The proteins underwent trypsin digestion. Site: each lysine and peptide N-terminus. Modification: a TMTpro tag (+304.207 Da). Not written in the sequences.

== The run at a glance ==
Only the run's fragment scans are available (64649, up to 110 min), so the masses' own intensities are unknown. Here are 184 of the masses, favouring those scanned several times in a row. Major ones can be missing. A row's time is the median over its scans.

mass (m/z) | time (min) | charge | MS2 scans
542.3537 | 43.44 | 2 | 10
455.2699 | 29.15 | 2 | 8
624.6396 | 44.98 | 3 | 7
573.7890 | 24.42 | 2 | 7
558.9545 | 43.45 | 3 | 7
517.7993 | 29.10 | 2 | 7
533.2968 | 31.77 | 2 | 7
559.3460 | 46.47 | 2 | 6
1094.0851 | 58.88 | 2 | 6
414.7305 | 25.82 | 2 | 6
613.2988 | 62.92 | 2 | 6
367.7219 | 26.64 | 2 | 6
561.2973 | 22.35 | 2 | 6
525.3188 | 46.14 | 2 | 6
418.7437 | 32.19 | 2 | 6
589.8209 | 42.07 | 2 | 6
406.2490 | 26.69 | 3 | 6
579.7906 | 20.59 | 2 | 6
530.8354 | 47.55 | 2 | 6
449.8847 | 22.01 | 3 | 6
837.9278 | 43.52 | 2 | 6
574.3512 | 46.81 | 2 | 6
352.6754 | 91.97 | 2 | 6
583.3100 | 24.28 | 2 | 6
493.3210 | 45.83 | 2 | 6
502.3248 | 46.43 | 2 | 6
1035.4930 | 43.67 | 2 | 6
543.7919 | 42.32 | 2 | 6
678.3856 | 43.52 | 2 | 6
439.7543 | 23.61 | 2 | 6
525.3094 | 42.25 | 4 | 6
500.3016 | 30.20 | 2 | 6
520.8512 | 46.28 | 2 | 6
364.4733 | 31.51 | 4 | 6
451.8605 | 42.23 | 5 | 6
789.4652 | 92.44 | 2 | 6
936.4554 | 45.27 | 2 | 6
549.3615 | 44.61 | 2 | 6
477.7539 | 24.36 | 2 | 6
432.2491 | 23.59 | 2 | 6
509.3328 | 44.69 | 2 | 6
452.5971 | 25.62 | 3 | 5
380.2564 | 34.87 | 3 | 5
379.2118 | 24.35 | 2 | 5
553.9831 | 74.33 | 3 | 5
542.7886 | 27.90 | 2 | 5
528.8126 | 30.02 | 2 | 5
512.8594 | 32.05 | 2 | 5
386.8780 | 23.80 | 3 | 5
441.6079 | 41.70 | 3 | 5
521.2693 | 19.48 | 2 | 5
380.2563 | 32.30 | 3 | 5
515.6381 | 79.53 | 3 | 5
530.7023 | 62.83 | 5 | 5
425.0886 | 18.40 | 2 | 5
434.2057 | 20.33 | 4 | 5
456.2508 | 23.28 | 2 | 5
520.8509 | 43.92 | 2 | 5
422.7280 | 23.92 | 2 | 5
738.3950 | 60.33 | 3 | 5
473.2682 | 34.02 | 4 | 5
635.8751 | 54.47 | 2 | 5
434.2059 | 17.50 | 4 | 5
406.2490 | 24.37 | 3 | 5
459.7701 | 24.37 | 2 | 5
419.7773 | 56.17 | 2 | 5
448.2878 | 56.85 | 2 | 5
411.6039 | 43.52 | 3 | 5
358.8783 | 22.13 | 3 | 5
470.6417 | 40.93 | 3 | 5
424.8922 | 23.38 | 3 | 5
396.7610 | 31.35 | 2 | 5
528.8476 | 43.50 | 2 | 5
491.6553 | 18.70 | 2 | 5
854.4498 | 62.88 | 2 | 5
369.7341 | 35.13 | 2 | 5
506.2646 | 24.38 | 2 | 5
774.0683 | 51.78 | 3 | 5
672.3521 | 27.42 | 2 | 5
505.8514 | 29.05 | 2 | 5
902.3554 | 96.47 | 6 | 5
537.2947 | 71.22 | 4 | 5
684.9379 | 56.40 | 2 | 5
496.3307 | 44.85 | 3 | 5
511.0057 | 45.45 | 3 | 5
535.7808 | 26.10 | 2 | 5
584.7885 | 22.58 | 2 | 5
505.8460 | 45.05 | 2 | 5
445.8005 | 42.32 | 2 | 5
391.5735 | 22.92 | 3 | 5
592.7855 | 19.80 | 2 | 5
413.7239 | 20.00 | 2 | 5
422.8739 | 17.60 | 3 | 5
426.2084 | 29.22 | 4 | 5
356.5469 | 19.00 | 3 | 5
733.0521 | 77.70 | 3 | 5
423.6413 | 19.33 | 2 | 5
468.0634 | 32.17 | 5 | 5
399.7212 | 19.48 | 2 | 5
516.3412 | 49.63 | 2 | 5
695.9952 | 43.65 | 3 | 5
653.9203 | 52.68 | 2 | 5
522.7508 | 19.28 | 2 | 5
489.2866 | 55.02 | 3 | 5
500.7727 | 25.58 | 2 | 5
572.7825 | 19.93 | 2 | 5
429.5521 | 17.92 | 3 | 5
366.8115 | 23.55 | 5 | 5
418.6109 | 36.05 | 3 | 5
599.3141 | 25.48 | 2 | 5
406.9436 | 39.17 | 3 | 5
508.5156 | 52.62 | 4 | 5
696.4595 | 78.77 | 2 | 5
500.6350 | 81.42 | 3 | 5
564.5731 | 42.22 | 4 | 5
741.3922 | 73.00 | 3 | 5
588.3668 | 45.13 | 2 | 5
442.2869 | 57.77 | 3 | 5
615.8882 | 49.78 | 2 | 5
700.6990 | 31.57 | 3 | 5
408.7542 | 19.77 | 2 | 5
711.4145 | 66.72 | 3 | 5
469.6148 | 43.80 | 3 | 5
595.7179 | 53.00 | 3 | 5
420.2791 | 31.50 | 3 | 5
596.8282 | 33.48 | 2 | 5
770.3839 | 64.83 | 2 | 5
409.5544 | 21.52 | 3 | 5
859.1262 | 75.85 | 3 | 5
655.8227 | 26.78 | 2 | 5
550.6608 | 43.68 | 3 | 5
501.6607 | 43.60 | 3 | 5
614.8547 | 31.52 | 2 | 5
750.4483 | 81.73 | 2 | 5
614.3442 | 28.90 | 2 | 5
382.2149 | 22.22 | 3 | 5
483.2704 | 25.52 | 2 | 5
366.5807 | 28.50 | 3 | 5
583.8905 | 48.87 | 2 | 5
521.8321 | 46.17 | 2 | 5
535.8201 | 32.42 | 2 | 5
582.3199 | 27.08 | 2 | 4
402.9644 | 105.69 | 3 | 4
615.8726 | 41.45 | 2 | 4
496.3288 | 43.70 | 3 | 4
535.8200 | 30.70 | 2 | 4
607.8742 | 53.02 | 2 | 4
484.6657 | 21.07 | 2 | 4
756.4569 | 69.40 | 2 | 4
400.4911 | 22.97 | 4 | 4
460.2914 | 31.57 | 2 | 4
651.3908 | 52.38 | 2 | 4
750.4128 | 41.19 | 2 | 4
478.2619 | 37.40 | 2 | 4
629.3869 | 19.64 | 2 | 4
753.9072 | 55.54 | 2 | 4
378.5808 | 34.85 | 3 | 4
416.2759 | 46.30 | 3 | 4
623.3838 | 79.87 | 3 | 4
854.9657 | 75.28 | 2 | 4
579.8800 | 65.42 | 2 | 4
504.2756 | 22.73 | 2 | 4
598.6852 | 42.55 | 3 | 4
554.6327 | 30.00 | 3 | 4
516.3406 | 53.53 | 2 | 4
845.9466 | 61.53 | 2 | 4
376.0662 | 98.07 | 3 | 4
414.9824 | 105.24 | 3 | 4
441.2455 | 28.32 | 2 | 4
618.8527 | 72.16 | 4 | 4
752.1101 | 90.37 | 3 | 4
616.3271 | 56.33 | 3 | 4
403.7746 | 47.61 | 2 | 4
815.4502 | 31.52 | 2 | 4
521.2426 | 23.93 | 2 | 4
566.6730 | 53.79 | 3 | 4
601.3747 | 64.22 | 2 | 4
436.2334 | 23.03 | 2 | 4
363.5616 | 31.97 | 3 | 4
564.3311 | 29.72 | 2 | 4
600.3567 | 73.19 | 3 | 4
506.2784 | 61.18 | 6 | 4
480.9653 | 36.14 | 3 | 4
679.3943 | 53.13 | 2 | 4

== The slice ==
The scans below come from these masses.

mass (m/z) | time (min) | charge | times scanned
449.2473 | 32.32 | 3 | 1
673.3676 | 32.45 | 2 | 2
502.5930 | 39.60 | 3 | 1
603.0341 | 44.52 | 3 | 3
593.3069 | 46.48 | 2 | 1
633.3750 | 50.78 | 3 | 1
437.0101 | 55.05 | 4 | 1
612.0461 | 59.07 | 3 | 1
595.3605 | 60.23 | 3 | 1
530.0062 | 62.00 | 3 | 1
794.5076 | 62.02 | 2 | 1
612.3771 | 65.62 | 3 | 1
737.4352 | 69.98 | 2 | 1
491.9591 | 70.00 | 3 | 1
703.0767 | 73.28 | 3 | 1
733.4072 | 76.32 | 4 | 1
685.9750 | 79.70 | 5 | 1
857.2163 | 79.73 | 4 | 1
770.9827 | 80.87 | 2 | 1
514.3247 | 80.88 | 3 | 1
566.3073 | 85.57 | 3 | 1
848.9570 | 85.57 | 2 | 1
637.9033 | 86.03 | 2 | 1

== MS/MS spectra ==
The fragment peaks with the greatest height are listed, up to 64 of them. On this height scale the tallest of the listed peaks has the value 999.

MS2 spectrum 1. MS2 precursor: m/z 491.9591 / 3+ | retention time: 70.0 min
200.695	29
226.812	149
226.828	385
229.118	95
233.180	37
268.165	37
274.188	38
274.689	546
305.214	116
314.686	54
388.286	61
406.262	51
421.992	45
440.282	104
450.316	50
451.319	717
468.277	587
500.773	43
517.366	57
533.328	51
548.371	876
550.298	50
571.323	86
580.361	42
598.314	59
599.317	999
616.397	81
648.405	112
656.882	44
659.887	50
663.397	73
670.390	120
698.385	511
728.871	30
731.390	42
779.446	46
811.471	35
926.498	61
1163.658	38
Call: YMVLDPK (99%)
Identified fragments:
m/z 451.32: y1
m/z 548.37: y2
m/z 274.69: y2(2+)
m/z 663.40: y3
m/z 468.28: b1
m/z 599.32: b2
m/z 698.39: b3
m/z 811.47: b4
m/z 926.50: b5
m/z 440.28: a1
m/z 571.32: a2
m/z 670.39: a3
m/z 229.12: int(LD)
m/z 305.21: cleaved tag

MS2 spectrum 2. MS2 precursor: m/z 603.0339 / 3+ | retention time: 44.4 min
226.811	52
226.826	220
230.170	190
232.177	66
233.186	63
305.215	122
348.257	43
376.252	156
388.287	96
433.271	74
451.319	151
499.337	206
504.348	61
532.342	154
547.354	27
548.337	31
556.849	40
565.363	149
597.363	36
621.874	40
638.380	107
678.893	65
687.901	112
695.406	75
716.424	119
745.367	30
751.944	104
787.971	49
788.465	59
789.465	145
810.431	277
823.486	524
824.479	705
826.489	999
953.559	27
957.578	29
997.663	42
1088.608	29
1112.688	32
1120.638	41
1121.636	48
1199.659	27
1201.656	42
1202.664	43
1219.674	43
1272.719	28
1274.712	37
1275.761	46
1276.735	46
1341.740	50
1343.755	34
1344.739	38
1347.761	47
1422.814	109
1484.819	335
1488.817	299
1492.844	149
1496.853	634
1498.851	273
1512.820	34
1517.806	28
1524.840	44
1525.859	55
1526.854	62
Call: AGVYDKNK (99%)
Identified fragments:
m/z 451.32: y1
m/z 565.36: y2
m/z 997.66: y3
m/z 499.34: y3(2+)
m/z 1112.69: y4
m/z 556.85: y4(2+)
m/z 1275.76: y5
m/z 638.38: y5(2+)
m/z 716.42: y7(2+)
m/z 376.25: b1
m/z 433.27: b2
m/z 532.34: b3
m/z 695.41: b4
m/z 810.43: b5
m/z 621.87: b6(2+)
m/z 678.89: b7(2+)
m/z 547.35: y2-18
m/z 548.34: y2-17
m/z 348.26: a1
m/z 504.35: a3
m/z 597.36: p-17(3+)
m/z 305.22: cleaved tag

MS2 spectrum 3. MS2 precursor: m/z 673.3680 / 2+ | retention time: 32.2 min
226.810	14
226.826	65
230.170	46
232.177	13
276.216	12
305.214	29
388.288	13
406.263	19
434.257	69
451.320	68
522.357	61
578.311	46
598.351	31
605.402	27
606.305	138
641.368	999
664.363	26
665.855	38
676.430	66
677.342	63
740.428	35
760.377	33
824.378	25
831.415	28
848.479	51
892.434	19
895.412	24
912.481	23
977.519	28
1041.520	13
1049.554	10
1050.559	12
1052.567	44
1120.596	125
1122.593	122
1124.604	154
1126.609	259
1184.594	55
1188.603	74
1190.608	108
Call: EGDAM[Oxidation]AK (99%)
Identified fragments:
m/z 451.32: y1
m/z 522.36: y2
m/z 740.43: y4
m/z 912.48: y6
m/z 434.26: b1
m/z 606.31: b3
m/z 677.34: b4
m/z 824.38: b5
m/z 895.41: b6
m/z 676.43: y4-64
m/z 848.48: y6-64
m/z 760.38: b5-64
m/z 831.42: b6-64
m/z 406.26: a1
m/z 578.31: a3
m/z 641.37: p-64(2+)
m/z 664.36: p-18(2+)
m/z 305.21: cleaved tag

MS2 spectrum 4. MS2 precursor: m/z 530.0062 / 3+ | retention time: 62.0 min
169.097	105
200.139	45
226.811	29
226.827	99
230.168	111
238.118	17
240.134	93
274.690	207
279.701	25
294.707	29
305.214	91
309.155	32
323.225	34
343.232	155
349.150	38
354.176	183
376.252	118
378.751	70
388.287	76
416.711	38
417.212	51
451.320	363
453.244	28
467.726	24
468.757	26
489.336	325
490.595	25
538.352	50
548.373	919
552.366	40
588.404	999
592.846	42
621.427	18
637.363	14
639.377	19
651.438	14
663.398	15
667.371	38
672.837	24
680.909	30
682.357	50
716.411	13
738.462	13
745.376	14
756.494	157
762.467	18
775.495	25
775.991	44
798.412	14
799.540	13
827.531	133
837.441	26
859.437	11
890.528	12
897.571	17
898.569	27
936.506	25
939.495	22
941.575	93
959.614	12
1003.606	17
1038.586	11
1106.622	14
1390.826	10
Call: AIVPAANVPK (99%)
Identified fragments:
m/z 451.32: y1
m/z 548.37: y2
m/z 274.69: y2(2+)
m/z 376.25: b1
m/z 489.34: b2
m/z 588.40: b3
m/z 756.49: b5
m/z 827.53: b6
m/z 941.58: b7
m/z 799.54: a6
m/z 169.10: int(PA)
m/z 240.13: int(PAA)
m/z 354.18: int(PAAN)
m/z 453.24: int(PAANV)
m/z 305.21: cleaved tag

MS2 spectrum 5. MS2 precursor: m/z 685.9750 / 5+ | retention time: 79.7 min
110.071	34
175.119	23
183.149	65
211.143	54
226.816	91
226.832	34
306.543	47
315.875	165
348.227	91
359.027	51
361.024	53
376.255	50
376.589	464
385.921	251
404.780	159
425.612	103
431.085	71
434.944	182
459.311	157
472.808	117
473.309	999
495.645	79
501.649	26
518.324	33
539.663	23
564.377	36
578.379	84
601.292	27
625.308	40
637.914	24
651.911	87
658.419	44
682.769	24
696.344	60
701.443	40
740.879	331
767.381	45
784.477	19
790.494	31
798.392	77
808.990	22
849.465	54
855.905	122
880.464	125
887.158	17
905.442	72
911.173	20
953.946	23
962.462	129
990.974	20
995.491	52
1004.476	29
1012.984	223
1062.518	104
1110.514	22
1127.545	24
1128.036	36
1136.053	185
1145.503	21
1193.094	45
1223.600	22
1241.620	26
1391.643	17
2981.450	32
Call: AKHPLFVTNVDDTRLDDIAAWTYR (99%)
Identified fragments:
m/z 175.12: y1
m/z 625.31: y4
m/z 696.34: y5
m/z 767.38: y6
m/z 880.46: y7
m/z 995.49: y8
m/z 1110.51: y9
m/z 1223.60: y10
m/z 740.88: y12(2+)
m/z 798.39: y13(2+)
m/z 855.91: y14(2+)
m/z 905.44: y15(2+)
m/z 962.46: y16(2+)
m/z 1012.98: y17(2+)
m/z 1062.52: y18(2+)
m/z 1136.05: y19(2+)
m/z 376.26: b1
m/z 404.78: b2(2+)
m/z 473.31: b3(2+)
m/z 315.88: b3(3+)
m/z 348.23: b4(3+)
m/z 578.38: b5(2+)
m/z 385.92: b5(3+)
m/z 651.91: b6(2+)
m/z 434.94: b6(3+)
m/z 701.44: b7(2+)
m/z 501.65: b8(3+)
m/z 808.99: b9(2+)
m/z 539.66: b9(3+)
m/z 849.47: b17(3+)
m/z 887.16: b18(3+)
m/z 953.95: y16-17(2+)
m/z 1004.48: y17-17(2+)
m/z 1127.55: y19-17(2+)
m/z 183.15: int(PL-28)
m/z 211.14: int(PL)
m/z 110.07: imm H

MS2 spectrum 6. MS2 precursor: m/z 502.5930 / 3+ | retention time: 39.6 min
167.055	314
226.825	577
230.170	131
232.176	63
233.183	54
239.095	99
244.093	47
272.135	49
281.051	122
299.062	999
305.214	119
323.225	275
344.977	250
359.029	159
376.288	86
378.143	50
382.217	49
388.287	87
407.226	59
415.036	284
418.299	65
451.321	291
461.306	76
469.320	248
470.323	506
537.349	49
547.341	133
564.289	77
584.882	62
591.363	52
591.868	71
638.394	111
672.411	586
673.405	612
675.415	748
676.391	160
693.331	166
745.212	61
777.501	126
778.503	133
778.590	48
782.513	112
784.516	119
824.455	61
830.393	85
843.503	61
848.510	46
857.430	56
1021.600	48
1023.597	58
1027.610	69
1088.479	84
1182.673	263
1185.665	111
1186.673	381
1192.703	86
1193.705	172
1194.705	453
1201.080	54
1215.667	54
Call: LEEHEQFNR (90%)
Identified fragments:
m/z 564.29: y4
m/z 693.33: y5
m/z 830.39: y6
m/z 1088.48: y8
m/z 418.30: b1
m/z 547.34: b2
m/z 676.39: b3
m/z 407.23: b4(2+)
m/z 272.14: y2-17
m/z 305.21: cleaved tag

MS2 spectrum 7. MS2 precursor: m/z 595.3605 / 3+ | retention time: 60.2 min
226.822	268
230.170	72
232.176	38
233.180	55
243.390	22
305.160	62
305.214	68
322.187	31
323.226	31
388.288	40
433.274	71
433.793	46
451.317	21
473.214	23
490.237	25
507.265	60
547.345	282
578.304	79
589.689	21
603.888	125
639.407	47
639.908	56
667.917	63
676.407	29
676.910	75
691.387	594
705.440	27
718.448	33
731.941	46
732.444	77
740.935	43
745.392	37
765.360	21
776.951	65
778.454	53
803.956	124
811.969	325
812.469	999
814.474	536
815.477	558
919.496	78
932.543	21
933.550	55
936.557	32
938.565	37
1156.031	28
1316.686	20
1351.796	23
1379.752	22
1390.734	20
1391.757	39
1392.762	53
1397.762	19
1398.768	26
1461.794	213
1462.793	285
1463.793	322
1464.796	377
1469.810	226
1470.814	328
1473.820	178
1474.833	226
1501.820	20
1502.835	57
Call: QKIDLAGQFR (99%)
Identified fragments:
m/z 322.19: y2
m/z 507.27: y4
m/z 578.30: y5
m/z 691.39: y6
m/z 919.50: y8
m/z 1351.80: y9
m/z 676.41: y9(2+)
m/z 433.27: b1
m/z 547.35: b4(2+)
m/z 603.89: b5(2+)
m/z 639.41: b6(2+)
m/z 667.92: b7(2+)
m/z 731.94: b8(2+)
m/z 305.16: y2-17
m/z 490.24: y4-17
m/z 589.69: p-17(3+)
m/z 305.21: cleaved tag
m/z 639.91: b6(2+) 13C
m/z 732.44: b8(2+) 13C

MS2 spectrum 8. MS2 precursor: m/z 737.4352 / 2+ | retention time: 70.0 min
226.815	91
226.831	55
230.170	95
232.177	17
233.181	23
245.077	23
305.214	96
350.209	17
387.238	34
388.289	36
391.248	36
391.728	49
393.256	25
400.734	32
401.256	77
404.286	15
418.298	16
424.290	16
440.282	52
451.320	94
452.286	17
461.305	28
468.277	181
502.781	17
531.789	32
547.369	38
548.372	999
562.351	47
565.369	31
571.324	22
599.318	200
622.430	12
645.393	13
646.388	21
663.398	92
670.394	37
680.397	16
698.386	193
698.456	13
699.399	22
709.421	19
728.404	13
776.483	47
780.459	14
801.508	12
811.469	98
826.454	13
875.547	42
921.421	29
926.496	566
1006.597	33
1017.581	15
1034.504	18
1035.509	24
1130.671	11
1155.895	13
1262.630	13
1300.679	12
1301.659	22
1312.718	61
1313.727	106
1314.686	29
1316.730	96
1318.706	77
The same neutral mass as scan 1, in a different charge state and at about the same time. The peaks in common include scan 1's b1, b2, b3, b4, b5, y1, y2 and y3.
Call: YMVLDPK (99%)
Identified fragments:
m/z 451.32: y1
m/z 548.37: y2
m/z 663.40: y3
m/z 776.48: y4
m/z 875.55: y5
m/z 1006.60: y6
m/z 468.28: b1
m/z 599.32: b2
m/z 698.39: b3
m/z 811.47: b4
m/z 926.50: b5
m/z 645.39: y3-18
m/z 440.28: a1
m/z 571.32: a2
m/z 670.39: a3
m/z 305.21: cleaved tag

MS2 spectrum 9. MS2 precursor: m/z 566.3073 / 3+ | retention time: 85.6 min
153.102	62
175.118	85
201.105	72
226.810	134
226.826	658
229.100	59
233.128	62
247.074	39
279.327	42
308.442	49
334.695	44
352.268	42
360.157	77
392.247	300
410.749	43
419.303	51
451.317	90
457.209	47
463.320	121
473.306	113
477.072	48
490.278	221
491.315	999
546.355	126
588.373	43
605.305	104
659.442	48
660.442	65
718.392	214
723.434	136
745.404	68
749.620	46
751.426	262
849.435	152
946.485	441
Call: SVPYPMLDMIAR (99%)
Identified fragments:
m/z 175.12: y1
m/z 490.28: y4
m/z 605.31: y5
m/z 718.39: y6
m/z 849.44: y7
m/z 946.49: y8
m/z 392.25: b1
m/z 491.32: b2
m/z 588.37: b3
m/z 751.43: b4
m/z 473.31: b2-18
m/z 463.32: a2
m/z 723.43: a4
m/z 201.11: int(PM-28)
m/z 229.10: int(PM)
m/z 247.07: int(DM)
m/z 360.16: int(MLD)
m/z 457.21: int(PMLD)

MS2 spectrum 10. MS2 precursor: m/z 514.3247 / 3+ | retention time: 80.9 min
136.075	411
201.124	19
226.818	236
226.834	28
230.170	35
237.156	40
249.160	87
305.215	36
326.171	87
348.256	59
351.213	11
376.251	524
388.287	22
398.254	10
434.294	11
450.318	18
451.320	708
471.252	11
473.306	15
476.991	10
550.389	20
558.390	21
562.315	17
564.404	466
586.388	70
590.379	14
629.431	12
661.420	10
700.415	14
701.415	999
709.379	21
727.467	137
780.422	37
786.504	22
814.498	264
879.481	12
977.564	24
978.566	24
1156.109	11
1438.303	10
Call: APLDIYLK (99%)
Identified fragments:
m/z 451.32: y1
m/z 564.40: y2
m/z 727.47: y3
m/z 376.25: b1
m/z 473.31: b2
m/z 586.39: b3
m/z 701.42: b4
m/z 814.50: b5
m/z 977.56: b6
m/z 434.29: y1-17
m/z 348.26: a1
m/z 558.39: a3
m/z 786.50: a5
m/z 326.17: int(PLD)
m/z 136.08: imm Y
m/z 305.22: cleaved tag
m/z 978.57: b6 13C

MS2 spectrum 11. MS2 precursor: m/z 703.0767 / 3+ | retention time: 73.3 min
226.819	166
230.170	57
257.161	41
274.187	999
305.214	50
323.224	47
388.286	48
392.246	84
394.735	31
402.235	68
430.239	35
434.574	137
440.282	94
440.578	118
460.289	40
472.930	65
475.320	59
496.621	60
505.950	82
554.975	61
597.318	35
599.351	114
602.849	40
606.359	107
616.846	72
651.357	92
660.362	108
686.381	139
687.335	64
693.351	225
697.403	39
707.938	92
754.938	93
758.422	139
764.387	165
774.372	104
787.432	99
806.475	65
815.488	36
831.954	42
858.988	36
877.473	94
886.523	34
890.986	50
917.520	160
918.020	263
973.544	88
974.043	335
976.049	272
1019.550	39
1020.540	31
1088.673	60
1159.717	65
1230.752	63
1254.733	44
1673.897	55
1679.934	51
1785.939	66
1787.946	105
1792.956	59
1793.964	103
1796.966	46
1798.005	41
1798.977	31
Call: SWDALAAGKPLDVR (99%)
Identified fragments:
m/z 274.19: y2
m/z 599.35: y5
m/z 1088.67: y7
m/z 1159.72: y8
m/z 1230.75: y9
m/z 707.94: y11(2+)
m/z 392.25: b1
m/z 693.35: b3
m/z 764.39: b4
m/z 877.47: b5
m/z 1019.55: b7
m/z 754.94: b9(2+)
m/z 917.52: b12(2+)
m/z 257.16: y2-17
m/z 697.40: p-17(3+)
m/z 305.21: cleaved tag
m/z 918.02: b12(2+) 13C

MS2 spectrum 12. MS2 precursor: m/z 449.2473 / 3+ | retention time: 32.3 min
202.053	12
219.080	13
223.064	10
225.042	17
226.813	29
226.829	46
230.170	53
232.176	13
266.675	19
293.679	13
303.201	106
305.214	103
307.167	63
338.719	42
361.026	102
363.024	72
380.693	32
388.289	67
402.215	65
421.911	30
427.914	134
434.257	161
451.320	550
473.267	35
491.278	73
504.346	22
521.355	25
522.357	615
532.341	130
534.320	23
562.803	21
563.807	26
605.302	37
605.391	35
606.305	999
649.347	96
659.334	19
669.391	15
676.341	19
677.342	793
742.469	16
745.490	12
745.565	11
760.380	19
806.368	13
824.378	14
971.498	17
Same neutral mass as scan 3, in a different charge state and at about the same time. The peaks in common include that scan's b1, b3, b4, b5, y1 and y2.
Call: EGDAM[Oxidation]AK (99%)
Identified fragments:
m/z 451.32: y1
m/z 522.36: y2
m/z 669.39: y3
m/z 434.26: b1
m/z 491.28: b2
m/z 606.31: b3
m/z 677.34: b4
m/z 824.38: b5
m/z 504.35: y2-18
m/z 605.39: y3-64
m/z 473.27: b2-18
m/z 659.33: b4-18
m/z 760.38: b5-64
m/z 806.37: b5-18
m/z 649.35: a4
m/z 427.91: p-64(3+)
m/z 219.08: int(AM[Oxidation])
m/z 305.21: cleaved tag

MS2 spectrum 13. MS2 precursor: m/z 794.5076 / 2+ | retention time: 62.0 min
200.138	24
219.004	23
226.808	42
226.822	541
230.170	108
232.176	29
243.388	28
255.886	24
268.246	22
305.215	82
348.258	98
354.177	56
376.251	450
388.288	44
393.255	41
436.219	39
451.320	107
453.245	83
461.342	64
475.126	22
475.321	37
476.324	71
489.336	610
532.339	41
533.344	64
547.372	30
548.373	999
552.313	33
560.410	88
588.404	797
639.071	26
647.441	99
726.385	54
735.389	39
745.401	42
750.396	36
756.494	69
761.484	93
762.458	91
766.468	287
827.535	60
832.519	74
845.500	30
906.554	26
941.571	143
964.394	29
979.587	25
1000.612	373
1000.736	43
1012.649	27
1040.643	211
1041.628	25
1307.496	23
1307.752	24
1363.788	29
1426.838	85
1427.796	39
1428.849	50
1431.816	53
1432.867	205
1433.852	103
The same neutral mass as scan 4, in a different charge state and at about the same time. Shared peaks include scan 4's b1, b2, b3, b5, b6, b7, y1 and y2.
Call: AIVPAANVPK (99%)
Identified fragments:
m/z 451.32: y1
m/z 548.37: y2
m/z 647.44: y3
m/z 761.48: y4
m/z 832.52: y5
m/z 1000.61: y7
m/z 376.25: b1
m/z 489.34: b2
m/z 588.40: b3
m/z 756.49: b5
m/z 827.54: b6
m/z 941.57: b7
m/z 1040.64: b8
m/z 348.26: a1
m/z 461.34: a2
m/z 560.41: a3
m/z 1012.65: a8
m/z 354.18: int(PAAN)
m/z 453.25: int(PAANV)
m/z 305.22: cleaved tag

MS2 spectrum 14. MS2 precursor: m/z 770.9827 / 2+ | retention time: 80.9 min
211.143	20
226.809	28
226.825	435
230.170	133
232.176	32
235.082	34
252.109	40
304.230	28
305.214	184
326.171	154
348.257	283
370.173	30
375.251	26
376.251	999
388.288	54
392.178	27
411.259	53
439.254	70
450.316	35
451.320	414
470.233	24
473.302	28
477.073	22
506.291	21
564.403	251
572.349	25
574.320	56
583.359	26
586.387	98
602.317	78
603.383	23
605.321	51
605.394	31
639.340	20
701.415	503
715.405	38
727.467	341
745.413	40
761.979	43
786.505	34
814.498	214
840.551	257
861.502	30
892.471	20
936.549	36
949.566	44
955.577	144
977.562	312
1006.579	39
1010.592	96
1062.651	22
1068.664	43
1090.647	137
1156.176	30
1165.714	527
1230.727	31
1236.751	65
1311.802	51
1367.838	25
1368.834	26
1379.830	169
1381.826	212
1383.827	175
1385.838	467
Same neutral mass as scan 10, in a different charge state and at about the same time. The peaks in common include scan 10's b2, b3, b4, b5, b6, y1, y2 and y3.
Call: APLDIYLK (99%)
Identified fragments:
m/z 451.32: y1
m/z 564.40: y2
m/z 727.47: y3
m/z 840.55: y4
m/z 955.58: y5
m/z 1068.66: y6
m/z 1165.71: y7
m/z 583.36: y7(2+)
m/z 376.25: b1
m/z 473.30: b2
m/z 586.39: b3
m/z 701.42: b4
m/z 814.50: b5
m/z 977.56: b6
m/z 1090.65: b7
m/z 348.26: a1
m/z 786.51: a5
m/z 949.57: a6
m/z 1062.65: a7
m/z 761.98: p-18(2+)
m/z 211.14: int(PL)
m/z 326.17: int(PLD)
m/z 392.18: int(DIY)
m/z 439.25: int(PLDI)
m/z 602.32: int(PLDIY)
m/z 715.41: int(PLDIYL)
m/z 305.21: cleaved tag

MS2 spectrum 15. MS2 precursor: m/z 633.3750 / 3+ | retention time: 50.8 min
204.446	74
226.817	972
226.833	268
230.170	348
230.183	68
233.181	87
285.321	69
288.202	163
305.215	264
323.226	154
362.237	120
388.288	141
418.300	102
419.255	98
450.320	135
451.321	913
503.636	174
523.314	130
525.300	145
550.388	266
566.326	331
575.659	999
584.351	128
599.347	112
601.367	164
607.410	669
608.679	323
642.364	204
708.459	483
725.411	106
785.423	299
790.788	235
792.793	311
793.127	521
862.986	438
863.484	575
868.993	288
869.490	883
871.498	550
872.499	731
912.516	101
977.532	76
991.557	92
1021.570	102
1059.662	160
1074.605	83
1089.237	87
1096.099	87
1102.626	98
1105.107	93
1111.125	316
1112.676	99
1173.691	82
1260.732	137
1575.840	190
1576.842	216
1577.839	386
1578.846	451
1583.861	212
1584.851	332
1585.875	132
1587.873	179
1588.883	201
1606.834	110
Call: GYISNPQNLKR (70%)
Identified fragments:
m/z 607.41: y2
m/z 1059.66: y6
m/z 1173.69: y7
m/z 1260.73: y8
m/z 362.24: b1
m/z 525.30: b2
m/z 725.41: b4
m/z 305.22: cleaved tag

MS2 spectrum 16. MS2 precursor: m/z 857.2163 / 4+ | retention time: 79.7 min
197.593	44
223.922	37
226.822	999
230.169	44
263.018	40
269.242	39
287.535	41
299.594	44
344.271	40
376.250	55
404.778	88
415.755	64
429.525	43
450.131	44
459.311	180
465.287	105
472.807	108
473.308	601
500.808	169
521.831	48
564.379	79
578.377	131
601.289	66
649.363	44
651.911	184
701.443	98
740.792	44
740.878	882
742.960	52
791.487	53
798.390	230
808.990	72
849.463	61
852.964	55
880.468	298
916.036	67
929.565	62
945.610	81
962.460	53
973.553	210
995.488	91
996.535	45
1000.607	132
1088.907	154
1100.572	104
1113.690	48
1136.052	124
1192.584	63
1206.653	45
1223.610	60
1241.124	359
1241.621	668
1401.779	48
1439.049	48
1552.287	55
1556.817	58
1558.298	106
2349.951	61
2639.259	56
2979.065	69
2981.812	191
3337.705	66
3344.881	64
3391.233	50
The same neutral mass as scan 5, at another charge and at about the same time. Shared peaks include scan 5's b17(3+), y7, y8, y10, y12(2+), y13(2+), y16(2+) and y19(2+).
Call: AKHPLFVTNVDDTRLDDIAAWTYR (99%)
Identified fragments:
m/z 880.47: y7
m/z 995.49: y8
m/z 1223.61: y10
m/z 740.88: y12(2+)
m/z 798.39: y13(2+)
m/z 962.46: y16(2+)
m/z 1136.05: y19(2+)
m/z 1192.58: y20(2+)
m/z 1241.12: y21(2+)
m/z 376.25: b1
m/z 404.78: b2(2+)
m/z 945.61: b3
m/z 473.31: b3(2+)
m/z 521.83: b4(2+)
m/z 578.38: b5(2+)
m/z 651.91: b6(2+)
m/z 701.44: b7(2+)
m/z 808.99: b9(2+)
m/z 916.04: b11(2+)
m/z 973.55: b12(2+)
m/z 649.36: b12(3+)
m/z 849.46: b17(3+)
m/z 996.54: b21(3+)
m/z 742.96: b8-18(2+)
m/z 852.96: p-17(4+)
m/z 1241.62: y21(2+) 13C

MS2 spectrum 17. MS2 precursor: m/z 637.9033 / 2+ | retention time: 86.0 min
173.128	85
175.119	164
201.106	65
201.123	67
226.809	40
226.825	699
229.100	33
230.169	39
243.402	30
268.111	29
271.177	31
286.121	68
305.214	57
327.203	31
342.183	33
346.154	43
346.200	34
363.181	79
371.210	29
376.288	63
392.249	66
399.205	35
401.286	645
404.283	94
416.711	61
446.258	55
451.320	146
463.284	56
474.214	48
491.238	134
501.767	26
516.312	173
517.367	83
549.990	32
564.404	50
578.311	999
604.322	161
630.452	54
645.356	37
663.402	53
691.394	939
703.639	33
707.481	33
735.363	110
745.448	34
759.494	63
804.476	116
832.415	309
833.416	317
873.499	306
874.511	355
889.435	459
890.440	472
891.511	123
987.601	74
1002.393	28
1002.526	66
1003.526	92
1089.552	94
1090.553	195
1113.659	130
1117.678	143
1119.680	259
Call: VLLEN[Deamidated]LLR (99%)
Identified fragments:
m/z 175.12: y1
m/z 401.29: y3
m/z 516.31: y4
m/z 645.36: y5
m/z 404.28: b1
m/z 517.37: b2
m/z 630.45: b3
m/z 759.49: b4
m/z 874.51: b5
m/z 987.60: b6
m/z 271.18: y2-17
m/z 371.21: y6-17(2+)
m/z 376.29: a1
m/z 305.21: cleaved tag

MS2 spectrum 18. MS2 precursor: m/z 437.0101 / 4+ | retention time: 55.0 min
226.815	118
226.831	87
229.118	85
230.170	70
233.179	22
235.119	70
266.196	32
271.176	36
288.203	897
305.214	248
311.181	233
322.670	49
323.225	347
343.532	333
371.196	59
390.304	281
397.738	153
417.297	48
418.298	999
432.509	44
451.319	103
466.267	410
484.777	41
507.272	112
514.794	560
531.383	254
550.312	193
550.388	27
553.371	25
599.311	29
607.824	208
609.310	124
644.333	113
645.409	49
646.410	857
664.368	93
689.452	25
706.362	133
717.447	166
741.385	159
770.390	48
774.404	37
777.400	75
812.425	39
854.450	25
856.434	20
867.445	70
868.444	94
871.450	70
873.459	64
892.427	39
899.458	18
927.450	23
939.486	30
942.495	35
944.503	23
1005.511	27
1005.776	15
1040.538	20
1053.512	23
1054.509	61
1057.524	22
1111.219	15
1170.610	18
Call: IDLAM[Oxidation]YPAVK (65%); alternatively ILDAM[Oxidation]YPAVK (10%)
These differ by one swap of neighbours.
Identified fragments for the leading candidate:
m/z 451.32: y1
m/z 550.39: y2
m/z 514.79: y6(2+)
m/z 550.31: y7(2+)
m/z 664.37: y9(2+)
m/z 418.30: b1
m/z 646.41: b3
m/z 717.45: b4
m/z 390.30: a1
m/z 689.45: a4
m/z 432.51: p-18(4+)
m/z 305.21: cleaved tag

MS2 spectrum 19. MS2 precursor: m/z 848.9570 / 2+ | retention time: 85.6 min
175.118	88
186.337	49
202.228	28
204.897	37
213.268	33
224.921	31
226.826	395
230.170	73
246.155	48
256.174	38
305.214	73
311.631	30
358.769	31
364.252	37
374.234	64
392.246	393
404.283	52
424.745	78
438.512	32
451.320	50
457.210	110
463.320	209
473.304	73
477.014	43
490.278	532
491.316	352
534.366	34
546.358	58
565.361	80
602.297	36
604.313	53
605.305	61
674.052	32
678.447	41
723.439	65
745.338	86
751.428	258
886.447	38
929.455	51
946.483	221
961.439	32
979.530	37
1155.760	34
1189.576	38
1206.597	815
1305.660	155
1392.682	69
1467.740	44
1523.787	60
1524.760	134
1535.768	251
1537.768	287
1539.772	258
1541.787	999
The same neutral mass as scan 9, in a different charge state and at about the same time. Recurring here: that scan's b1, b2, b4, y1, y4, y5 and y8.
Call: SVPYPMLDMIAR (99%)
Identified fragments:
m/z 175.12: y1
m/z 246.16: y2
m/z 490.28: y4
m/z 605.31: y5
m/z 946.48: y8
m/z 1206.60: y10
m/z 1305.66: y11
m/z 392.25: b1
m/z 491.32: b2
m/z 751.43: b4
m/z 979.53: b6
m/z 929.46: y8-17
m/z 1189.58: y10-17
m/z 473.30: b2-18
m/z 364.25: a1
m/z 463.32: a2
m/z 723.44: a4
m/z 457.21: int(PMLD)
m/z 602.30: int(PYPML)
m/z 305.21: cleaved tag

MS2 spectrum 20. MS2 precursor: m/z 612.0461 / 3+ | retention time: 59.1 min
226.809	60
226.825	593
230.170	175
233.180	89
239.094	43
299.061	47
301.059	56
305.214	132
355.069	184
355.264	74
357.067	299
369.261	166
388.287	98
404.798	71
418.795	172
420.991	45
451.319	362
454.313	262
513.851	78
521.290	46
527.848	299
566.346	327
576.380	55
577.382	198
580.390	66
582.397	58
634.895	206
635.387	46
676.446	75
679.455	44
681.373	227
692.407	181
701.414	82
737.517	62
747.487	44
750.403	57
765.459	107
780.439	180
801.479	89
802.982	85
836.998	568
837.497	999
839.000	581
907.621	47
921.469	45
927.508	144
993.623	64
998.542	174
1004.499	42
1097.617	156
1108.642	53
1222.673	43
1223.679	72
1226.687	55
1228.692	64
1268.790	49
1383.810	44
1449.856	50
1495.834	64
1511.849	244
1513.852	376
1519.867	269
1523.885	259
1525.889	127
Call: KVAFVDDK (99%)
Identified fragments:
m/z 451.32: y1
m/z 566.35: y2
m/z 681.37: y3
m/z 780.44: y4
m/z 927.51: y5
m/z 998.54: y6
m/z 1097.62: y7
m/z 737.52: b1
m/z 369.26: b1(2+)
m/z 418.80: b2(2+)
m/z 907.62: b3
m/z 454.31: b3(2+)
m/z 527.85: b4(2+)
m/z 577.38: b5(2+)
m/z 1268.79: b6
m/z 634.90: b6(2+)
m/z 1383.81: b7
m/z 692.41: b7(2+)
m/z 305.21: cleaved tag

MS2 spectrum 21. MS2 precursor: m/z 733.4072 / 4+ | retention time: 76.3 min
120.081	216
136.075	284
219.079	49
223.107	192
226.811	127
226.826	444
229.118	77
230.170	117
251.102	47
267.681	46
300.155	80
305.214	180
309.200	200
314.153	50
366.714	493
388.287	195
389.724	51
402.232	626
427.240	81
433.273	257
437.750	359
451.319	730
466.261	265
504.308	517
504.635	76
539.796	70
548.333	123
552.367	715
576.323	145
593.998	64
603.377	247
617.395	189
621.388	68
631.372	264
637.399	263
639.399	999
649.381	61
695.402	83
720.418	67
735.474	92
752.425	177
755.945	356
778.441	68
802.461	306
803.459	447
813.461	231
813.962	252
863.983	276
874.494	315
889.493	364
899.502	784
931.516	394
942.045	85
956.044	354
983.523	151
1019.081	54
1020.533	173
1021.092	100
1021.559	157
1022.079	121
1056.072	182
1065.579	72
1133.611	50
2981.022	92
Call: QALDAAGFKDTAIMSYSTK (99%)
Identified fragments:
m/z 451.32: y1
m/z 552.37: y2
m/z 639.40: y3
m/z 802.46: y4
m/z 889.49: y5
m/z 1020.53: y6
m/z 1133.61: y7
m/z 433.27: b1
m/z 504.31: b2
m/z 617.40: b3
m/z 803.46: b5
m/z 874.49: b6
m/z 931.52: b7
m/z 755.95: b9(2+)
m/z 813.46: b10(2+)
m/z 863.98: b11(2+)
m/z 899.50: b12(2+)
m/z 956.04: b13(2+)
m/z 1021.56: b14(2+)
m/z 267.68: y2-18(2+)
m/z 621.39: y3-18
m/z 1056.07: b15-18(2+)
m/z 219.08: int(MS)
m/z 223.11: int(SY-28)
m/z 229.12: int(LD)
m/z 251.10: int(SY)
m/z 300.16: int(ALD)
m/z 548.33: int(KD)
m/z 631.37: int(KDT-18)
m/z 637.40: int(GFK)
m/z 649.38: int(KDT)
m/z 695.40: int(FKD)
m/z 720.42: int(KDTA)
m/z 752.43: int(GFKD)
m/z 120.08: imm F
m/z 136.08: imm Y
m/z 305.21: cleaved tag
m/z 813.96: b10(2+) 13C

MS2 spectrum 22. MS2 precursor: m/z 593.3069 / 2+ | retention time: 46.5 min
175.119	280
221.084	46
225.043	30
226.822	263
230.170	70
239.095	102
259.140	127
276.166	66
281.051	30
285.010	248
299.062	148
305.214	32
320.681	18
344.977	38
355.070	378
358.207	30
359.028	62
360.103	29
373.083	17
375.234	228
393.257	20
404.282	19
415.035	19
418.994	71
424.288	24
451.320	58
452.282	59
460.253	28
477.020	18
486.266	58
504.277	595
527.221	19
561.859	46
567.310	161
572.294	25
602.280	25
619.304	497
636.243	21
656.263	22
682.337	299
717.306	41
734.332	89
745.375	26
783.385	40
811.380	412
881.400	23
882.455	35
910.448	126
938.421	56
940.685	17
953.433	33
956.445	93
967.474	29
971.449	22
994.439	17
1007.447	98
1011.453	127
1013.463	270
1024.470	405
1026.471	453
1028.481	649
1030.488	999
Call: FDDEVTR (99%)
Identified fragments:
m/z 175.12: y1
m/z 276.17: y2
m/z 375.23: y3
m/z 504.28: y4
m/z 619.30: y5
m/z 734.33: y6
m/z 452.28: b1
m/z 567.31: b2
m/z 682.34: b3
m/z 811.38: b4
m/z 910.45: b5
m/z 259.14: y2-17
m/z 358.21: y3-17
m/z 486.27: y4-18
m/z 602.28: y5-17
m/z 717.31: y6-17
m/z 424.29: a1
m/z 783.39: a4
m/z 882.46: a5
m/z 360.10: int(DDE)
m/z 305.21: cleaved tag

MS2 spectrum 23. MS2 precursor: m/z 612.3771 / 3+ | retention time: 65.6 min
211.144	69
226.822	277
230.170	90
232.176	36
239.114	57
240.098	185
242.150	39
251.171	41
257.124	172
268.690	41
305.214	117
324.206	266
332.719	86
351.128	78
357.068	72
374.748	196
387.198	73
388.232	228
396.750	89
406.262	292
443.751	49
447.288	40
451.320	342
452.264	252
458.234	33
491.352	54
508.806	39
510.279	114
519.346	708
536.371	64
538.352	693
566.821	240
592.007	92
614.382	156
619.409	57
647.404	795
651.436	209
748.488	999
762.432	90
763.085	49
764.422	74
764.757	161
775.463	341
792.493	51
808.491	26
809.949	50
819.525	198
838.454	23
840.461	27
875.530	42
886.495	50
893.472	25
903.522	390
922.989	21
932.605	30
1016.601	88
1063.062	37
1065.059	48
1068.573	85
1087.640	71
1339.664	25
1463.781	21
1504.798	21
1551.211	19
Call: TLQQQIAPLSK (99%)
Identified fragments:
m/z 451.32: y1
m/z 538.35: y2
m/z 651.44: y3
m/z 748.49: y4
m/z 374.75: y4(2+)
m/z 819.53: y5
m/z 932.61: y6
m/z 406.26: b1
m/z 519.35: b2
m/z 647.40: b3
m/z 775.46: b4
m/z 903.52: b5
m/z 1016.60: b6
m/z 1087.64: b7
m/z 886.50: b5-17
m/z 491.35: a2
m/z 619.41: a3
m/z 875.53: a5
m/z 211.14: int(PL)
m/z 242.15: int(LQ)
m/z 257.12: int(QQ)
m/z 305.21: cleaved tag

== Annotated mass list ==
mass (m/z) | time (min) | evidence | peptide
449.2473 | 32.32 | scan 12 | EGDAM[Oxidation]AK
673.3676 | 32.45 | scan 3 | EGDAM[Oxidation]AK
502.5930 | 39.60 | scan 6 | LEEHEQFNR
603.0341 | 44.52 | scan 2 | AGVYDKNK
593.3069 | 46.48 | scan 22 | FDDEVTR
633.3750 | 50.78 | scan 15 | GYISNPQNLKR (uncertain)
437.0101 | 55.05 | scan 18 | IDLAM[Oxidation]YPAVK (uncertain)
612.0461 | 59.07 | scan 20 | KVAFVDDK
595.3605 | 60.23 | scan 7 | QKIDLAGQFR
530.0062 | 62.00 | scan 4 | AIVPAANVPK
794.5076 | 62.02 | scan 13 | AIVPAANVPK
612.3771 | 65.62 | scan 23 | TLQQQIAPLSK
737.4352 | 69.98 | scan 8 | YMVLDPK
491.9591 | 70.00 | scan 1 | YMVLDPK
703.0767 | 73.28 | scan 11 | SWDALAAGKPLDVR
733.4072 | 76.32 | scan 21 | QALDAAGFKDTAIMSYSTK
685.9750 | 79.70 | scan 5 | AKHPLFVTNVDDTRLDDIAAWTYR
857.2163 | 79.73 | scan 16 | AKHPLFVTNVDDTRLDDIAAWTYR
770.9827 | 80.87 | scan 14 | APLDIYLK
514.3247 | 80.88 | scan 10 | APLDIYLK
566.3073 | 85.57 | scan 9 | SVPYPMLDMIAR
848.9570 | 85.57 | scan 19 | SVPYPMLDMIAR
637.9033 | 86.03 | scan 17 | VLLEN[Deamidated]LLR